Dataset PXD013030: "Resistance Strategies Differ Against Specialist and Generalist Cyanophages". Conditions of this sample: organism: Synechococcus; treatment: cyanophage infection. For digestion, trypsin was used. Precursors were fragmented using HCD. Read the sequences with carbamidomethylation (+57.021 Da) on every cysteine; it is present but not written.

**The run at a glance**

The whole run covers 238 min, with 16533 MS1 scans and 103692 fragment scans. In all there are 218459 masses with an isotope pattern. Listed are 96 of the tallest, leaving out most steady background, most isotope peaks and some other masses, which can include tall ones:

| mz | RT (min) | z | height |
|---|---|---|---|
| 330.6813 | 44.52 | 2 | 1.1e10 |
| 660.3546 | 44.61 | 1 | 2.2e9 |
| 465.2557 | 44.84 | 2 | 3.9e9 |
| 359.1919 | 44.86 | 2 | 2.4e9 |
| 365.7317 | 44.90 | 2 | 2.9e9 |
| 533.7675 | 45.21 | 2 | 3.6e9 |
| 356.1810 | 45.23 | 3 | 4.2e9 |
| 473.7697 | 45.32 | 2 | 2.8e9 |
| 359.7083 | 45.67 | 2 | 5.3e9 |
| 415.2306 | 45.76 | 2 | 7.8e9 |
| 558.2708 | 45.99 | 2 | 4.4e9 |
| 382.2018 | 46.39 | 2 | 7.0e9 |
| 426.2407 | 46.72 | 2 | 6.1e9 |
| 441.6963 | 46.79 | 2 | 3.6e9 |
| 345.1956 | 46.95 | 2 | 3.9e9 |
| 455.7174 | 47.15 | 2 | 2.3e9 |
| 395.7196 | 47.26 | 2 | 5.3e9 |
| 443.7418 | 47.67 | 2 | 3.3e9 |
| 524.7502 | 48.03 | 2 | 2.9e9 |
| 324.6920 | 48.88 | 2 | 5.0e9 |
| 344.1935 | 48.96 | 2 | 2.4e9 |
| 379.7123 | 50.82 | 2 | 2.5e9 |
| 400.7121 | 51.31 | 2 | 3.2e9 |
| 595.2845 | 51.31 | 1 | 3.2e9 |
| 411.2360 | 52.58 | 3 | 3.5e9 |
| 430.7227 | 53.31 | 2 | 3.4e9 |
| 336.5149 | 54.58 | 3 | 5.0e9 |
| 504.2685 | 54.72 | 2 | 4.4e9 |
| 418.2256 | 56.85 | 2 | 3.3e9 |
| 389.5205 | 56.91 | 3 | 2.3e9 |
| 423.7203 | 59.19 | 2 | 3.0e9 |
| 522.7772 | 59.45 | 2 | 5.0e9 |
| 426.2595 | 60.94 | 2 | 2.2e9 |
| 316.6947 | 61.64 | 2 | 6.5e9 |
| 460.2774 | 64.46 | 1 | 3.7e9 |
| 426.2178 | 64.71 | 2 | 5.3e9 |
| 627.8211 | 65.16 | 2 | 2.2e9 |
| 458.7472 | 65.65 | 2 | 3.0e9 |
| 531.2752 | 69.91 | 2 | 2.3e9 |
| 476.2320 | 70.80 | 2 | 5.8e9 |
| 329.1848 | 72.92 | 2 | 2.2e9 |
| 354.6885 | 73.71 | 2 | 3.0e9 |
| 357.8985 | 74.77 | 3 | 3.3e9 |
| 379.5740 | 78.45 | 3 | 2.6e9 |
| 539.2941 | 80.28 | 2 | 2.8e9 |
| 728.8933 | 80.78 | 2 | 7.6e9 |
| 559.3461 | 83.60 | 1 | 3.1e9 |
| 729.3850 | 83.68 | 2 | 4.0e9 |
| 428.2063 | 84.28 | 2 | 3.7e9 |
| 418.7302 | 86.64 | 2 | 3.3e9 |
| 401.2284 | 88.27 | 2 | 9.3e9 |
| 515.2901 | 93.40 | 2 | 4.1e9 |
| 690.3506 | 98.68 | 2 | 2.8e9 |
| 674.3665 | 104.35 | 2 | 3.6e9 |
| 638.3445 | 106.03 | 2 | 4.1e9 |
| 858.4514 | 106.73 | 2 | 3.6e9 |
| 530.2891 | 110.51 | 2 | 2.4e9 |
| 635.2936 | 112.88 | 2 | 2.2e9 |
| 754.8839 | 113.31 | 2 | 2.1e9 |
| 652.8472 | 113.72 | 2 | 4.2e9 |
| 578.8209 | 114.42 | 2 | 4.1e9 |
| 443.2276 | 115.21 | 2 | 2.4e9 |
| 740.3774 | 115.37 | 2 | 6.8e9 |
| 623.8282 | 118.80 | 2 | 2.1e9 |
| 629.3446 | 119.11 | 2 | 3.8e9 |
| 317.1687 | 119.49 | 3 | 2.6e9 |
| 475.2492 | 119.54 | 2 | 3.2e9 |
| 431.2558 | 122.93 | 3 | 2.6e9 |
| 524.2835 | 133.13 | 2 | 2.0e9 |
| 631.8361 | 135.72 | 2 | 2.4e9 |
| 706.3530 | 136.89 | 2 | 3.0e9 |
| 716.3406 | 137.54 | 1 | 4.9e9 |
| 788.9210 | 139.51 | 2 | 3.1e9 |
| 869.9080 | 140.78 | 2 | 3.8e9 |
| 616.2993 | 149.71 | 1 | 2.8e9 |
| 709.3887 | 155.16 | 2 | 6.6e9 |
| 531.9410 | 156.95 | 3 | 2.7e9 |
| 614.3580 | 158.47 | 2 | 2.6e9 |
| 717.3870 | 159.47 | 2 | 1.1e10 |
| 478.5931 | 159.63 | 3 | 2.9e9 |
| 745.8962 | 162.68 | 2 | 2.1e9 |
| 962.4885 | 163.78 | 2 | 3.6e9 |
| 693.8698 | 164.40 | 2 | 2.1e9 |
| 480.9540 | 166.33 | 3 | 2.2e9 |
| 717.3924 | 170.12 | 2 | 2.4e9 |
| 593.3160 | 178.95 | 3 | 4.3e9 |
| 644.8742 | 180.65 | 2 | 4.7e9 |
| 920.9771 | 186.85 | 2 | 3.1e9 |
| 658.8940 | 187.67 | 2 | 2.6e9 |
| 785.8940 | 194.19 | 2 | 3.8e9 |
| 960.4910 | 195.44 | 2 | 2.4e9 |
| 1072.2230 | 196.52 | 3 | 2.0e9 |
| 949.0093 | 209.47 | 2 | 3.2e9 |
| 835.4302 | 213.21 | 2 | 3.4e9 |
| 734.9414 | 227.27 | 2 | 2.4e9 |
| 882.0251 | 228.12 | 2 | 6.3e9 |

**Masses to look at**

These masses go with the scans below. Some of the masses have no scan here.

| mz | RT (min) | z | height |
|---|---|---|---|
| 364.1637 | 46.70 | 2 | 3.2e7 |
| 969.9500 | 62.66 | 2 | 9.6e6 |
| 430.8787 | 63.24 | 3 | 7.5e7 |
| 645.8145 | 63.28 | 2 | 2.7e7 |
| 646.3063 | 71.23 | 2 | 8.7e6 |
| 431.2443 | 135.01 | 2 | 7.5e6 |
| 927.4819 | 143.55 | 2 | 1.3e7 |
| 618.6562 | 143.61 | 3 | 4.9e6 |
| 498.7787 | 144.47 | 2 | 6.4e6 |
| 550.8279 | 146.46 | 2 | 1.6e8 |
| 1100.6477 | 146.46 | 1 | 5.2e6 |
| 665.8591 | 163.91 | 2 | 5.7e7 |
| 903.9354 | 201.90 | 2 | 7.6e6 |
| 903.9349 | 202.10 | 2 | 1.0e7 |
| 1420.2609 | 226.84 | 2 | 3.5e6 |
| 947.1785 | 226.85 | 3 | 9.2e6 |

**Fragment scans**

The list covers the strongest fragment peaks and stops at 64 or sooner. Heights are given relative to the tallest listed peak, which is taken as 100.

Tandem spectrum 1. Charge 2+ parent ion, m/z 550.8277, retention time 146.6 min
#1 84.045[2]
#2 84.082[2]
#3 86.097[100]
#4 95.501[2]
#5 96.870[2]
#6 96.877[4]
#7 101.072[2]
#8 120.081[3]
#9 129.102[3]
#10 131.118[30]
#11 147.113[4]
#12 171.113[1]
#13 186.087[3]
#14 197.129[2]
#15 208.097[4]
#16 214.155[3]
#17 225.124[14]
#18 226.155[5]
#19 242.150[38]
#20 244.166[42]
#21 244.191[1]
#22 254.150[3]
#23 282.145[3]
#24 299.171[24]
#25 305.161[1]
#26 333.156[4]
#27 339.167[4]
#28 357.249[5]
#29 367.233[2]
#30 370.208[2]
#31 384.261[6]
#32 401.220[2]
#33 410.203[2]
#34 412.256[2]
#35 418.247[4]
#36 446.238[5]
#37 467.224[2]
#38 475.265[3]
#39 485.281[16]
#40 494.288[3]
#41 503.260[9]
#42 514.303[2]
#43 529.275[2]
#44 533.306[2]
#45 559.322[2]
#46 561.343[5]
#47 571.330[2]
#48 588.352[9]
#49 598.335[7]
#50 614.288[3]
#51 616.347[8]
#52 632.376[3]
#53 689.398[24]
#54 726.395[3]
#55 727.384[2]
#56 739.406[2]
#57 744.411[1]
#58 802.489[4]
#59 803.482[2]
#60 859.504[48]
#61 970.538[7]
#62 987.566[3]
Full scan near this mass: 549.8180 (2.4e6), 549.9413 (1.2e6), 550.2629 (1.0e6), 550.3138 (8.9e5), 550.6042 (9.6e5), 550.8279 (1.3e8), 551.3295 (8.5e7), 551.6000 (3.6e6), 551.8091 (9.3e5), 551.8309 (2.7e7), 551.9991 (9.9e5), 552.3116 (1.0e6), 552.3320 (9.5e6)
Annotated peaks: 147.113 y1 +K | 244.166 y2 +P | 357.249 y3 +I | 561.343 y5 +GF | 632.376 y6 +A | 689.398 y7 +G | 802.489 y8 +I | 859.504 y9 +G | 987.566 y10 +Q | 494.288 y10 2+ | 242.150 b2 +IQ | 299.171 b3 +G | 412.256 b4 +I | 744.411 b8 | 129.102 y1-H2O | 226.155 y2-H2O | 970.538 y10-NH3 | 225.124 b2-NH3 | 282.145 b3-NH3 | 726.395 b8-H2O | 727.384 b8-NH3 | 214.155 a2 | 384.261 a4 | 171.113 GI internal | 186.087 QG internal | 333.156 GAGF internal | 84.045 imm(Q-NH3) | 84.082 imm(K-NH3) | 86.097 imm(L/I) | 101.072 imm(Q) | 120.081 imm(F)
Assignment: IQGIGAGFIPK
Posterior probability: 0.99
Other contenders: none

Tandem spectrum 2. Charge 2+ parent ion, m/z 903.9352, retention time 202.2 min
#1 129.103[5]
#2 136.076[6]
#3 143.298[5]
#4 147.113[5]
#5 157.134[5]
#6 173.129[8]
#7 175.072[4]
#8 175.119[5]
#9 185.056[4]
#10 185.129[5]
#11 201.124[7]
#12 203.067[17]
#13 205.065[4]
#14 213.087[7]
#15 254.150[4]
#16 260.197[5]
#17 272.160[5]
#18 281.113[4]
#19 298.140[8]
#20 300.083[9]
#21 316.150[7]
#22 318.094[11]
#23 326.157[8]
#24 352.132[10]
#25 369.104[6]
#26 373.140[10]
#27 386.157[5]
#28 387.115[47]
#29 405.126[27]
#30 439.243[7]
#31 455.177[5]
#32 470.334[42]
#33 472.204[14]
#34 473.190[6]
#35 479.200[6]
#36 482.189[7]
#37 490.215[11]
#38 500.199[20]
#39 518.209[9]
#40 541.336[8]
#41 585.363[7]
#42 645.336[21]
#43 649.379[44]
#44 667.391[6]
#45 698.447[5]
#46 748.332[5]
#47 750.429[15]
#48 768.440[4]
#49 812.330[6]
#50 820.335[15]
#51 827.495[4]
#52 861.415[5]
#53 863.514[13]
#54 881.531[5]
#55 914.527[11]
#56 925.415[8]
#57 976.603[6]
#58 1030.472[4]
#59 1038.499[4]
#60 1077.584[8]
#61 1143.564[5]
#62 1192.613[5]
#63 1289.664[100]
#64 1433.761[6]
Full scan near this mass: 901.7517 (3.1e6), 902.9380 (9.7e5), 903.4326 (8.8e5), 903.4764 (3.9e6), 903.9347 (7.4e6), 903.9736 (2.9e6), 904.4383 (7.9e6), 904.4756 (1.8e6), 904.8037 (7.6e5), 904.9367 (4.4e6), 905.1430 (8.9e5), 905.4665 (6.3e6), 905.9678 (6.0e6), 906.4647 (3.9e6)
Annotated peaks: 147.113 y1 +K | 260.197 y2 +L | 470.334 y4 +PL | 585.363 y5 +D | 698.447 y6 +L | 827.495 y7 +E | 914.527 y8 +S | 1077.584 y9 +Y | 1192.613 y10 +D | 1289.664 y11 +P | 645.336 y11 2+ | 203.067 b2 +DS | 318.094 b3 +D | 405.126 b4 +S | 518.209 b5 +L | 129.103 y1-H2O | 185.056 b2-H2O | 300.083 b3-H2O | 387.115 b4-H2O | 500.199 b5-H2O | 175.072 a2 | 490.215 a5 | 173.129 SL-CO internal | 201.124 SL internal | 213.087 PD internal | 298.140 DSL-H2O internal | 316.150 DSL internal | 136.076 imm(Y)
Assignment: DSDSLPDYSELDPLLK
Posterior probability: 0.99
Other contenders: none

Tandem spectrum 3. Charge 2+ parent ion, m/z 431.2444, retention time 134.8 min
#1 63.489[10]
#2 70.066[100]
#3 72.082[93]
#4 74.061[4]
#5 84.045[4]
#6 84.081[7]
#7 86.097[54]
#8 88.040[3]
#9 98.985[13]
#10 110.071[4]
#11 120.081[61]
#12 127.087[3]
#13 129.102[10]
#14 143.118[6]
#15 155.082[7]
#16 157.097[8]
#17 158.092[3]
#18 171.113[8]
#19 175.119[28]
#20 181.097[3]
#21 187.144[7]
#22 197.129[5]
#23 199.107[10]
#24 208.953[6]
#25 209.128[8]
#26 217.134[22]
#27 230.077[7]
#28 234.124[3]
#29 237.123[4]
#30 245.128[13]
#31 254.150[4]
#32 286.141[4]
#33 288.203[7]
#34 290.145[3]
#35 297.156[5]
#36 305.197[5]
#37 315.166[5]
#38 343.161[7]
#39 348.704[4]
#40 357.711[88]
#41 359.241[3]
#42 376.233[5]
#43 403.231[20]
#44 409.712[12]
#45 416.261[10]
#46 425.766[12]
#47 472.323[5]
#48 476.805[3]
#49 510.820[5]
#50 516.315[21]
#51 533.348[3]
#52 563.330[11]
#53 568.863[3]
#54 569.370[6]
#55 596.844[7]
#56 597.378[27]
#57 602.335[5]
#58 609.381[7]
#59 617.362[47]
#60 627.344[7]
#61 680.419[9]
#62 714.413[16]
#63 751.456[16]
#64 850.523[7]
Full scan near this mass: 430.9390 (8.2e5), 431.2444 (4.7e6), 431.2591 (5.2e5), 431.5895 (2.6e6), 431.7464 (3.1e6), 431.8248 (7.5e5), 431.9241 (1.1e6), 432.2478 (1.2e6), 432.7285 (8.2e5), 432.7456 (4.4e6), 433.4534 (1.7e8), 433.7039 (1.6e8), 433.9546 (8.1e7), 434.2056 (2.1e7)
Annotated peaks: 175.119 y1 +R | 290.145 y2 +D | 403.231 y3 +L | 516.315 y4 +I | 617.362 y5 +T | 714.413 y6 +P | 357.711 y6 2+ | 245.128 b2 +FP | 158.092 y1-NH3 | 348.704 y6-H2O 2+ | 217.134 a2 | 171.113 PT-CO internal | 181.097 PT-H2O internal | 199.107 PT internal | 70.066 imm(P) | 74.061 imm(T) | 86.097 imm(L/I) | 88.040 imm(D) | 120.081 imm(F)
Assignment: FPTILDR
Posterior probability: 0.99
Other contenders: none

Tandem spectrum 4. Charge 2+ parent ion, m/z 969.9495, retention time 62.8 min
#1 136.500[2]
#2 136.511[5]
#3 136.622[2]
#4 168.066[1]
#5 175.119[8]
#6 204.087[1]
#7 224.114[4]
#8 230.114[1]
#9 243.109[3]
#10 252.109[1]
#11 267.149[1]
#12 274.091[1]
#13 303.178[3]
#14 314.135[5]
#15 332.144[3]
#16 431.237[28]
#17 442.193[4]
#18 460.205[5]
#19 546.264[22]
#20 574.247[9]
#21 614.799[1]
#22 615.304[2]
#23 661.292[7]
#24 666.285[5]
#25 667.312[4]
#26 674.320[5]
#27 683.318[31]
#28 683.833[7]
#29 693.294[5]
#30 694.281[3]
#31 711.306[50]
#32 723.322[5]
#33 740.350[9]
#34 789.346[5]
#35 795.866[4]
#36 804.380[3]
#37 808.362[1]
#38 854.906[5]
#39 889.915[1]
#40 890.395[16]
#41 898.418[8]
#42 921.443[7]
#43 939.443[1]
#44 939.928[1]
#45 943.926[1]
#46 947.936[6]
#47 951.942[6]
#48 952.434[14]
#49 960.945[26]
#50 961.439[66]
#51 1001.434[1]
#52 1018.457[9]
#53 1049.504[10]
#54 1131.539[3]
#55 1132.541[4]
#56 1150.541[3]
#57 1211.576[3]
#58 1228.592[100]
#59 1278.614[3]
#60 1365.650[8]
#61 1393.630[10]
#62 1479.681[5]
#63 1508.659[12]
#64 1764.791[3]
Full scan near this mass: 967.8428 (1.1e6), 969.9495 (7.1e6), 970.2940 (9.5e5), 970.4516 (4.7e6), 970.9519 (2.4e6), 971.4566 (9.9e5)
Annotated peaks: 175.119 y1 +R | 303.178 y2 +Q | 431.237 y3 +Q | 546.264 y4 +D | 661.292 y5 +D | 789.346 y6 +Q | 890.395 y7 +T | 1018.457 y8 +Q | 1131.539 y9 +L | 1228.592 y10 +P | 614.799 y10 2+ | 1365.650 y11 +H | 1479.681 y12 +N | 740.350 y12 2+ | 804.380 y13 2+ +Q | 854.906 y14 2+ +T | 898.418 y15 2+ +S | 332.144 b3 +[Acetyl]-TST | 460.205 b4 +Q | 574.247 b5 +N | 711.306 b6 +H | 808.362 b7 +P | 921.443 b8 +L | 1049.504 b9 +Q | 1150.541 b10 +T | 1278.614 b11 +Q | 1393.630 b12 +D | 1508.659 b13 +D | 1764.791 b15 +QQ | 1001.434 y8-NH3 | 1211.576 y10-NH3 | 674.320 y11-H2O 2+ | 795.866 y13-NH3 2+ | 889.915 y15-NH3 2+ | 314.135 b3-H2O | 442.193 b4-H2O | 693.294 b6-H2O | 694.281 b6-NH3 | 1132.541 b10-H2O | 960.945 p-H2O 2+ | 961.439 p-NH3 2+ | 224.114 NH-CO internal | 230.114 TQ internal | 243.109 QN internal | 252.109 NH internal
Assignment: [Acetyl]-TSTQNHPLQTQDDQQR
Posterior probability: 0.99
Other contenders: none

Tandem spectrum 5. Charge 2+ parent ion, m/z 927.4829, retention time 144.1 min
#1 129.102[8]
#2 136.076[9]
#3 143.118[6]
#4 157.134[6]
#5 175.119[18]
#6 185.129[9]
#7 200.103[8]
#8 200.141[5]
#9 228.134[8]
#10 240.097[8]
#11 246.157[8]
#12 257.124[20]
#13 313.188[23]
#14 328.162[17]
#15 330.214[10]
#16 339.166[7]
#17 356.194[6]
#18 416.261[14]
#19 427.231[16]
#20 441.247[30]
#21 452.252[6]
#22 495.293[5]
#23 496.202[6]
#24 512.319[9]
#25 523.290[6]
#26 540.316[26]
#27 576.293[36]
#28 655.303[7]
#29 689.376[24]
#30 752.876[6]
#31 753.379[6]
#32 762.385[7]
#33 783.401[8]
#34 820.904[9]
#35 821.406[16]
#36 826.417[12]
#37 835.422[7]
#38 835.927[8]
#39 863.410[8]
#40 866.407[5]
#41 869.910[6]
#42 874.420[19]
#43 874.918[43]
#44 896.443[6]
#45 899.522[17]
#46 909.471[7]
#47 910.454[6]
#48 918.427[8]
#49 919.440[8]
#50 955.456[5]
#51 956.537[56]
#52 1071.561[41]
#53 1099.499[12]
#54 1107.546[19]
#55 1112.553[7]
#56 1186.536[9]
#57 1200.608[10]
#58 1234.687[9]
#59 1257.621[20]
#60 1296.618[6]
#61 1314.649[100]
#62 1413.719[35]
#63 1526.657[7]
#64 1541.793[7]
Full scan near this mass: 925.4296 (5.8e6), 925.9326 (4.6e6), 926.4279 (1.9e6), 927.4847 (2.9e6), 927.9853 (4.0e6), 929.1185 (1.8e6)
Annotated peaks: 175.119 y1 +R | 246.157 y2 +A | 416.261 y4 +GL | 576.293 y5 +C | 689.376 y6 +I | 899.522 y8 +PI | 956.537 y9 +G | 1071.561 y10 +N[Deamidated] | 1200.608 y11 +E | 1257.621 y12 +G | 1314.649 y13 +G | 1413.719 y14 +V | 835.422 y16 2+ +QQ | 185.129 b2 +IA | 313.188 b3 +Q | 441.247 b4 +Q | 540.316 b5 +V | 783.401 b8 +GGE | 955.456 b10 +N[Deamidated]G | 762.385 y15-H2O 2+ | 826.417 y16-H2O 2+ | 523.290 b5-NH3 | 157.134 a2 | 512.319 a5 | 200.103 AQ internal | 200.141 QV-CO internal | 228.134 QV internal | 257.124 QQ internal | 328.162 AQQ internal | 356.194 QQV internal | 427.231 AQQV internal | 835.927 y16 2+ isotope
Assignment: IAQQVGGEN[Deamidated]GPIICGLAR
Posterior probability: 0.99
Other contenders: none

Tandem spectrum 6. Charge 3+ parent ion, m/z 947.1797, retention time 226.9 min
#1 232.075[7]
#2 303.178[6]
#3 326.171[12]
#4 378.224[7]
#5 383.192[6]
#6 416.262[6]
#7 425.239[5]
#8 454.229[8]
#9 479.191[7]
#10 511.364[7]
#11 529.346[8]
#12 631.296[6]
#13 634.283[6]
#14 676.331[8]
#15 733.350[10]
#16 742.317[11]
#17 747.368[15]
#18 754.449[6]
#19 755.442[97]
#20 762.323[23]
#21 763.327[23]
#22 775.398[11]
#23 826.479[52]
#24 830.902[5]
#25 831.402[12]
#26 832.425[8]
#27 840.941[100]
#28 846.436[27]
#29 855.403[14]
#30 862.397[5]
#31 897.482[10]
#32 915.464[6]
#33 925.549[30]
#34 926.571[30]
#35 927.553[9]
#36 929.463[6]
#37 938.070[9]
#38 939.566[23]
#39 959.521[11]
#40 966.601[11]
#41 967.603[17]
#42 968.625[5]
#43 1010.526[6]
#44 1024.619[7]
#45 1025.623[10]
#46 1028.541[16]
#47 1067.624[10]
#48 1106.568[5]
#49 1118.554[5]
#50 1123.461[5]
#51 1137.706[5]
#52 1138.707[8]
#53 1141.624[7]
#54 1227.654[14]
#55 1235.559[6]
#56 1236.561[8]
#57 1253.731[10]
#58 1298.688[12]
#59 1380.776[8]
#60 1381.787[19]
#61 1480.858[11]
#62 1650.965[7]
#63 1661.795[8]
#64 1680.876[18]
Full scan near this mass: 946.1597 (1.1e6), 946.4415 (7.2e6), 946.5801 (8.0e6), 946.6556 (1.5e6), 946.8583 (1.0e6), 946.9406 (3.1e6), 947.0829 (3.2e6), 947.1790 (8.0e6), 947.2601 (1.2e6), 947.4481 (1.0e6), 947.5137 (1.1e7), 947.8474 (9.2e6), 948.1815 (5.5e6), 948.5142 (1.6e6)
Annotated peaks: 303.178 y2 +QR | 416.262 y3 +L | 529.346 y4 +L | 755.442 y6 +PE | 378.224 y6 2+ | 826.479 y7 +A | 939.566 y8 +L | 1067.624 y9 +Q | 1227.654 y10 +C | 1298.688 y11 +A | 1680.876 y15 | 840.941 y15 2+ | 897.482 y16 2+ +L | 676.331 b7 | 747.368 b8 +A | 846.436 b9 +V | 959.521 b10 +L | 832.425 y15-NH3 2+ | 1028.541 b11-H2O | 1141.624 b12-H2O | 232.075 AC internal | 326.171 LPN[Deamidated] internal | 383.192 LPN[Deamidated]G internal | 454.229 PN[Deamidated]GLA internal
Assignment: IAAAADYAVLSLPN[Deamidated]GLACQLAPELLQR
Posterior probability: 0.90
Other contenders: none

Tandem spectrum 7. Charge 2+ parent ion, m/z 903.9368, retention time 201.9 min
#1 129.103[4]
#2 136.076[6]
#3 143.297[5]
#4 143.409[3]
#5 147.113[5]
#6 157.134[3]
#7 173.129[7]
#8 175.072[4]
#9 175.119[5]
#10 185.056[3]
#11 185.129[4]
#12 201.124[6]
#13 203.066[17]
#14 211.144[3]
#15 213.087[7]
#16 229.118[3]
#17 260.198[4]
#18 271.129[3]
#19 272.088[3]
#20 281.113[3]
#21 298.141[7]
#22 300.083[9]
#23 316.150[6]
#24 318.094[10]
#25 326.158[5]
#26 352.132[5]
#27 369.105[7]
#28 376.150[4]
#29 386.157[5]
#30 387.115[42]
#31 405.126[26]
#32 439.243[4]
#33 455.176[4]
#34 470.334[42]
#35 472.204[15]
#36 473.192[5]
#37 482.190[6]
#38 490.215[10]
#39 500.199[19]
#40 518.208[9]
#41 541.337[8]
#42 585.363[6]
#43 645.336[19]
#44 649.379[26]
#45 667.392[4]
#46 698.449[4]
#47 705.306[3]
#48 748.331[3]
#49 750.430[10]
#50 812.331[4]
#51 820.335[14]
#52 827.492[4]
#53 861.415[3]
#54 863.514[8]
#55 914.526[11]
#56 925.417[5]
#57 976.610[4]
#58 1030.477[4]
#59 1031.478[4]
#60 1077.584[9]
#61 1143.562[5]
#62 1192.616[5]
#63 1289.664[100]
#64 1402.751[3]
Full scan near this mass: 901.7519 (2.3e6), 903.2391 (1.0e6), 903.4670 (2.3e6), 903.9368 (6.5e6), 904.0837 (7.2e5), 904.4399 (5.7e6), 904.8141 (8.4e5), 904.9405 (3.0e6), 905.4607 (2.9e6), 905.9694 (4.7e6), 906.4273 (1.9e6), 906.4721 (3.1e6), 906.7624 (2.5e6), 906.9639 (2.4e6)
Same precursor as scan 2 and at about the same time. Recurring here: scan 2's y5, y6, y7, y8, y9, y10, y11 and y11 2+.
Annotated peaks: 147.113 y1 +K | 260.198 y2 +L | 470.334 y4 +PL | 585.363 y5 +D | 698.449 y6 +L | 827.492 y7 +E | 914.526 y8 +S | 1077.584 y9 +Y | 1192.616 y10 +D | 1289.664 y11 +P | 645.336 y11 2+ | 1402.751 y12 +L | 203.066 b2 +DS | 318.094 b3 +D | 405.126 b4 +S | 518.208 b5 +L | 129.103 y1-H2O | 185.056 b2-H2O | 300.083 b3-H2O | 387.115 b4-H2O | 500.199 b5-H2O | 175.072 a2 | 490.215 a5 | 173.129 SL-CO internal | 201.124 SL internal | 211.144 LP internal | 213.087 PD internal | 229.118 LD internal | 298.141 DSL-H2O internal | 316.150 DSL internal | 376.150 PDY internal | 705.306 PDYSEL internal | 136.076 imm(Y)
Assignment: DSDSLPDYSELDPLLK
Posterior probability: 0.99
Other contenders: none

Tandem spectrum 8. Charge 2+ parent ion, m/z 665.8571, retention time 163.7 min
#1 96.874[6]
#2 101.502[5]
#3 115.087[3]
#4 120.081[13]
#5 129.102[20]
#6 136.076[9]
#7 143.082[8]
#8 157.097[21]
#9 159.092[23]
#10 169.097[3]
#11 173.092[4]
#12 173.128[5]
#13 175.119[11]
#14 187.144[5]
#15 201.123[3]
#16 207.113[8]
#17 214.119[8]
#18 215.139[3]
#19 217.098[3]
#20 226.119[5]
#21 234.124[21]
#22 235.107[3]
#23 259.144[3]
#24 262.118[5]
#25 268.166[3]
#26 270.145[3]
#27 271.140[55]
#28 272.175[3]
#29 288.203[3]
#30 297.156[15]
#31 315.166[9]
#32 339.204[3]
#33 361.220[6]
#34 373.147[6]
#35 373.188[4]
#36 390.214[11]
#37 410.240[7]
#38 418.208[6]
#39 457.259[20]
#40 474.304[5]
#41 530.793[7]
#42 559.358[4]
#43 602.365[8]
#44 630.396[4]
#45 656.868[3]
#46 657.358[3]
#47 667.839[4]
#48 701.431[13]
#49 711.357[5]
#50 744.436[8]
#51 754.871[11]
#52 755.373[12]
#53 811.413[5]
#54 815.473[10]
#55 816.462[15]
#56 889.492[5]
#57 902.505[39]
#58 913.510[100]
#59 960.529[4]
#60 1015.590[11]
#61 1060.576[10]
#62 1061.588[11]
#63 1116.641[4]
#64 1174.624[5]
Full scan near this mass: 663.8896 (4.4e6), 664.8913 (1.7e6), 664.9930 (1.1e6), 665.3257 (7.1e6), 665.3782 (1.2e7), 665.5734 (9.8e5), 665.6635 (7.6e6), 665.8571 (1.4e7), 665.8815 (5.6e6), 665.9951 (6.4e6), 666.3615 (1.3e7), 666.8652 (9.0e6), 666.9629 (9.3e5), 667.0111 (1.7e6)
Annotated peaks: 175.119 y1 +R | 361.220 y3 +SV | 474.304 y4 +L | 602.365 y5 +Q | 701.431 y6 +V | 816.462 y7 +D | 913.510 y8 +P | 457.259 y8 2+ | 1060.576 y9 +F | 530.793 y9 2+ | 1174.624 y10 +N | 157.097 b2 +GV | 271.140 b3 +N | 418.208 b4 +F | 129.102 a2 | 390.214 a4 | 173.128 LS-CO internal | 201.123 LS internal | 234.124 NF-CO internal | 262.118 NF internal | 120.081 imm(F) | 1061.588 y9 isotope
Assignment: GVNFPDVQLSVR
Posterior probability: 0.90
Other contenders: none
Probably mixed in: AAATISANASAIIR/2 at m/z 665.38, with 143.082 b2 | 214.119 b3 | 288.203 y2 | 315.166 b4 | 559.358 y5 | 630.396 y6 | 744.436 y7 | 815.473 y8 | 902.505 y9 | 1015.590 y10 | 1116.641 y11

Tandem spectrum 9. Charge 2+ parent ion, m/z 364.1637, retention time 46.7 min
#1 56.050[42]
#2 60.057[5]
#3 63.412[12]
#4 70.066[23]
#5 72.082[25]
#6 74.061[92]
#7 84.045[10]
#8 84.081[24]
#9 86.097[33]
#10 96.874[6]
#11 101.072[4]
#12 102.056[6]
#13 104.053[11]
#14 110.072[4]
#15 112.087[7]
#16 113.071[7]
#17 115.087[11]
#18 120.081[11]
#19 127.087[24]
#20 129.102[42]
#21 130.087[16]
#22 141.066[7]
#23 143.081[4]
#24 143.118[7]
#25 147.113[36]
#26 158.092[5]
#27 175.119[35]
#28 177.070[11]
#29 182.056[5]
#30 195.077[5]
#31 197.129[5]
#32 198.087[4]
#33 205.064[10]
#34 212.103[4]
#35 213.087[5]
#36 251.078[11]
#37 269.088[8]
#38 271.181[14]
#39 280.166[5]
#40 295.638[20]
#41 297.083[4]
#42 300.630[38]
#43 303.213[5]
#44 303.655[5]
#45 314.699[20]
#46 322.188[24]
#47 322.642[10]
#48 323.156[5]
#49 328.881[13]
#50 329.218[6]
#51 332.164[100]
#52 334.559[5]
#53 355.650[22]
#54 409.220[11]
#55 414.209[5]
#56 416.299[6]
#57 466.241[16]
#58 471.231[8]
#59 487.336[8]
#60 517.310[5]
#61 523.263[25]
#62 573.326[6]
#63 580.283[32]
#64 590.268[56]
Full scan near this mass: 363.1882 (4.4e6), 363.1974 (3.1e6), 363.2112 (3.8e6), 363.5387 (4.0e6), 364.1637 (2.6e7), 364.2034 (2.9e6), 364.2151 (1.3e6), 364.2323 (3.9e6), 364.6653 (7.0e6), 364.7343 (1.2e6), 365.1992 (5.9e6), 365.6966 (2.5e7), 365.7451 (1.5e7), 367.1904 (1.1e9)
Annotated peaks: 175.119 y1 +R | 322.188 y2 +F | 409.220 y3 +S | 466.241 y4 +G | 523.263 y5 +G | 580.283 y6 +G | 205.064 b2 +M[Oxidation]G | 158.092 y1-NH3 | 141.066 b2-CH4SO | 198.087 b3-CH4SO | 177.070 a2 | 332.164 p-CH4SO 2+ | 355.650 p-NH3 2+ | 104.053 imm(M) | 112.087 imm(R-NH3) | 120.081 imm(F)
Assignment: M[Oxidation]GGGSFR
Posterior probability: 0.99
Other contenders: none

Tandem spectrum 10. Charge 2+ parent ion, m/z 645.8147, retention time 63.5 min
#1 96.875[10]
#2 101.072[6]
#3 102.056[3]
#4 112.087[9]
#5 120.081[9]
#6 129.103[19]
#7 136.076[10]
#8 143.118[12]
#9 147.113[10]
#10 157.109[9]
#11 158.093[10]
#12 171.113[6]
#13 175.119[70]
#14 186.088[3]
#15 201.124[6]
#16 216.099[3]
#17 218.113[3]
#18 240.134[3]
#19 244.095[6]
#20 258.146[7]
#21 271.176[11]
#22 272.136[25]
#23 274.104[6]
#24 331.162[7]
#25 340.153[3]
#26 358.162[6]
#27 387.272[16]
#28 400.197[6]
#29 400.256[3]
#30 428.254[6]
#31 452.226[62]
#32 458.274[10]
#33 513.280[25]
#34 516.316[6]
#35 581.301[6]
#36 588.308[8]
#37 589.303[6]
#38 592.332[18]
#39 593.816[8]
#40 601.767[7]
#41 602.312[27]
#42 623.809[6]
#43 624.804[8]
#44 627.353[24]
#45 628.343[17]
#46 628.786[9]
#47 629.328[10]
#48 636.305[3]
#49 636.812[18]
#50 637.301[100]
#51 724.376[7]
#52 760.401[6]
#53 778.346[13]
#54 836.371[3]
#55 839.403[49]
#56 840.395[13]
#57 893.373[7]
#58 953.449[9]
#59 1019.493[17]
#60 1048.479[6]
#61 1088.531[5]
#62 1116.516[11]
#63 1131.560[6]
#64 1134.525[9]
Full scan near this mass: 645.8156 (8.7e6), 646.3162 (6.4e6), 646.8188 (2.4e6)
Annotated peaks: 175.119 y1 +R | 452.226 y3 +NY | 778.346 y6 +PND | 1019.493 y8 +QL | 1134.525 y9 +D | 272.136 b2 +RD | 400.197 b3 +Q | 513.280 b4 +L | 724.376 b6 +PN | 839.403 b7 +D | 953.449 b8 +N | 1116.516 b9 +Y | 157.109 y1-H2O | 158.093 y1-NH3 | 636.812 p-H2O 2+ | 637.301 p-NH3 2+ | 216.099 DQ-CO internal | 244.095 DQ internal | 101.072 imm(Q) | 112.087 imm(R-NH3) | 136.076 imm(Y)
Assignment: RDQLPNDNYR
Posterior probability: 0.99
Other contenders: none

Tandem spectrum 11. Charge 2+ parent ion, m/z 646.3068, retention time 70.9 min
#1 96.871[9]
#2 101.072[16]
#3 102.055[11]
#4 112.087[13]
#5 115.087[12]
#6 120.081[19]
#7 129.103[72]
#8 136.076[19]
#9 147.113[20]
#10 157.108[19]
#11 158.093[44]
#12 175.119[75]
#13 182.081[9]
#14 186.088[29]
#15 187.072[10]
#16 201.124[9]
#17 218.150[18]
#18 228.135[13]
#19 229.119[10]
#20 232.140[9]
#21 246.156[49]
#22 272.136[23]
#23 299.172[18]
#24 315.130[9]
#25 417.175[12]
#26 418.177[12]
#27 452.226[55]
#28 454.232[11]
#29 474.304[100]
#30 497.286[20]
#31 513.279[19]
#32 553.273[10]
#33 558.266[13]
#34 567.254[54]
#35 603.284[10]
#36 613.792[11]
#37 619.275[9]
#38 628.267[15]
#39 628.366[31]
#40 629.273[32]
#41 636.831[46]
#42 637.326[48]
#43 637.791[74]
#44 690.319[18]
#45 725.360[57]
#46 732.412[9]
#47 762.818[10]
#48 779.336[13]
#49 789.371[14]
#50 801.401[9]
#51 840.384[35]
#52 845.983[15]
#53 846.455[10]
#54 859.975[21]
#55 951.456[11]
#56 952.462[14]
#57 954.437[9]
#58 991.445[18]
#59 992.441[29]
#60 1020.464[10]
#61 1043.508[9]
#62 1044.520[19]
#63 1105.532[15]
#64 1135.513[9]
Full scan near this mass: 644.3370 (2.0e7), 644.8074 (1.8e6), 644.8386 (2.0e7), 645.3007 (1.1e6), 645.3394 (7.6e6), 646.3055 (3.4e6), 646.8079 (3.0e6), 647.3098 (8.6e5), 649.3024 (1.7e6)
Relative to scan 10, the neutral mass is about 0.98 Da heavier. The peaks in common include scan 10's b2, b4, y1 and y3. Shifted by that mass: that scan's b6 to 725.360, b7 to 840.384, b8 to 954.437, y6 to 779.336, y9 to 1135.513.
Annotated peaks: 175.119 y1 +R | 452.226 y3 +NY | 567.254 y4 +D | 779.336 y6 +PN[Deamidated] | 1135.513 y9 +DQL | 272.136 b2 +RD | 513.279 b4 +QL | 725.360 b6 +PN[Deamidated] | 840.384 b7 +D | 954.437 b8 +N | 157.108 y1-H2O | 158.093 y1-NH3 | 637.791 p-NH3 2+ | 454.232 DQLP internal | 101.072 imm(Q) | 112.087 imm(R-NH3) | 136.076 imm(Y)
Assignment: RDQLPN[Deamidated]DNYR
Posterior probability: 0.99
Other contenders: none

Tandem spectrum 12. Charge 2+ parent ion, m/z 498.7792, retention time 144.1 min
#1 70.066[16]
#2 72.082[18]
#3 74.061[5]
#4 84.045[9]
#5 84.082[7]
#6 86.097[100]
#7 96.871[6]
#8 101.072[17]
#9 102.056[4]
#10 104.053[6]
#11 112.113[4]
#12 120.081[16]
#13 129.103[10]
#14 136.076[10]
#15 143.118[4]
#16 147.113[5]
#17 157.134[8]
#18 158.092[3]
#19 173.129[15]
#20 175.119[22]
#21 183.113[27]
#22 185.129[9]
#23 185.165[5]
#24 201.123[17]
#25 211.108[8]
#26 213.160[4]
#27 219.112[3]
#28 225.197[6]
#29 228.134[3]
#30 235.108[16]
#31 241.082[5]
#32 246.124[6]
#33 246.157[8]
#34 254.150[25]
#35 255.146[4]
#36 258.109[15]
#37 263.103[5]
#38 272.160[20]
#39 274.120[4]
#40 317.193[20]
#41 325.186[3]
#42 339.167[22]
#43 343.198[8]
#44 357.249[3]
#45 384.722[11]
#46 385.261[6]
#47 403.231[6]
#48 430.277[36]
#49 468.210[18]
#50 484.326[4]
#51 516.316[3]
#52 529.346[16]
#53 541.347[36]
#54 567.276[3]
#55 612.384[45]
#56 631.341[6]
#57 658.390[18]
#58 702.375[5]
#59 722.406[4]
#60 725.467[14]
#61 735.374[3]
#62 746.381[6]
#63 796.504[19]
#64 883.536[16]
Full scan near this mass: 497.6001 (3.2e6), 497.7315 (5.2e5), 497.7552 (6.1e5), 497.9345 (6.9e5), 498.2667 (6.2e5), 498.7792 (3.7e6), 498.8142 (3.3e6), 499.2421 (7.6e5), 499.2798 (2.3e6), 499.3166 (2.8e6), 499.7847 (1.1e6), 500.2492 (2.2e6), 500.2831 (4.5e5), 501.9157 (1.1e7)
Annotated peaks: 175.119 y1 +R | 246.157 y2 +A | 317.193 y3 +A | 430.277 y4 +L | 529.346 y5 +V | 658.390 y6 +E | 211.108 b2 +[Gln->pyro-Glu]-QV | 339.167 b3 +Q | 468.210 b4 +E | 567.276 b5 +V | 158.092 y1-NH3 | 384.722 y7-H2O 2+ | 84.045 a1 | 183.113 a2 | 157.134 LA-CO internal | 185.129 LA internal | 185.165 VL-CO internal | 213.160 VL internal | 228.134 VQ internal | 258.109 QE internal | 72.082 imm(V) | 86.097 imm(L/I) | 101.072 imm(Q) | 102.056 imm(E)
Assignment: [Gln->pyro-Glu]-QVQEVLAAR
Posterior probability: 0.99
Other contenders: none

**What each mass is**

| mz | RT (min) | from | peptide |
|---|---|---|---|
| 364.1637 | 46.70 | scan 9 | M[Oxidation]GGGSFR |
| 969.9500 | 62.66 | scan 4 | [Acetyl]-TSTQNHPLQTQDDQQR |
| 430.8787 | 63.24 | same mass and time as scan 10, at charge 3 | RDQLPNDNYR |
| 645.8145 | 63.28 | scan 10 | RDQLPNDNYR |
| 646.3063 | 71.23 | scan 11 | RDQLPN[Deamidated]DNYR |
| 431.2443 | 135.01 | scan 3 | FPTILDR |
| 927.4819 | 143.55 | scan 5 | IAQQVGGEN[Deamidated]GPIICGLAR |
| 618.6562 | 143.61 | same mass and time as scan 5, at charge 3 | IAQQVGGEN[Deamidated]GPIICGLAR |
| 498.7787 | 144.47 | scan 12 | [Gln->pyro-Glu]-QVQEVLAAR |
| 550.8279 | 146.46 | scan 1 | IQGIGAGFIPK |
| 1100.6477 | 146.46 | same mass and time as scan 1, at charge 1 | IQGIGAGFIPK |
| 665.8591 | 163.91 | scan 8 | GVNFPDVQLSVR |
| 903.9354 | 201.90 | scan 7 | DSDSLPDYSELDPLLK |
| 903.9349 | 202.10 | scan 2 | DSDSLPDYSELDPLLK |
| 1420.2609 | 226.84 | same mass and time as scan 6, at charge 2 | IAAAADYAVLSLPN[Deamidated]GLACQLAPELLQR |
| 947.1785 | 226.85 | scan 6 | IAAAADYAVLSLPN[Deamidated]GLACQLAPELLQR |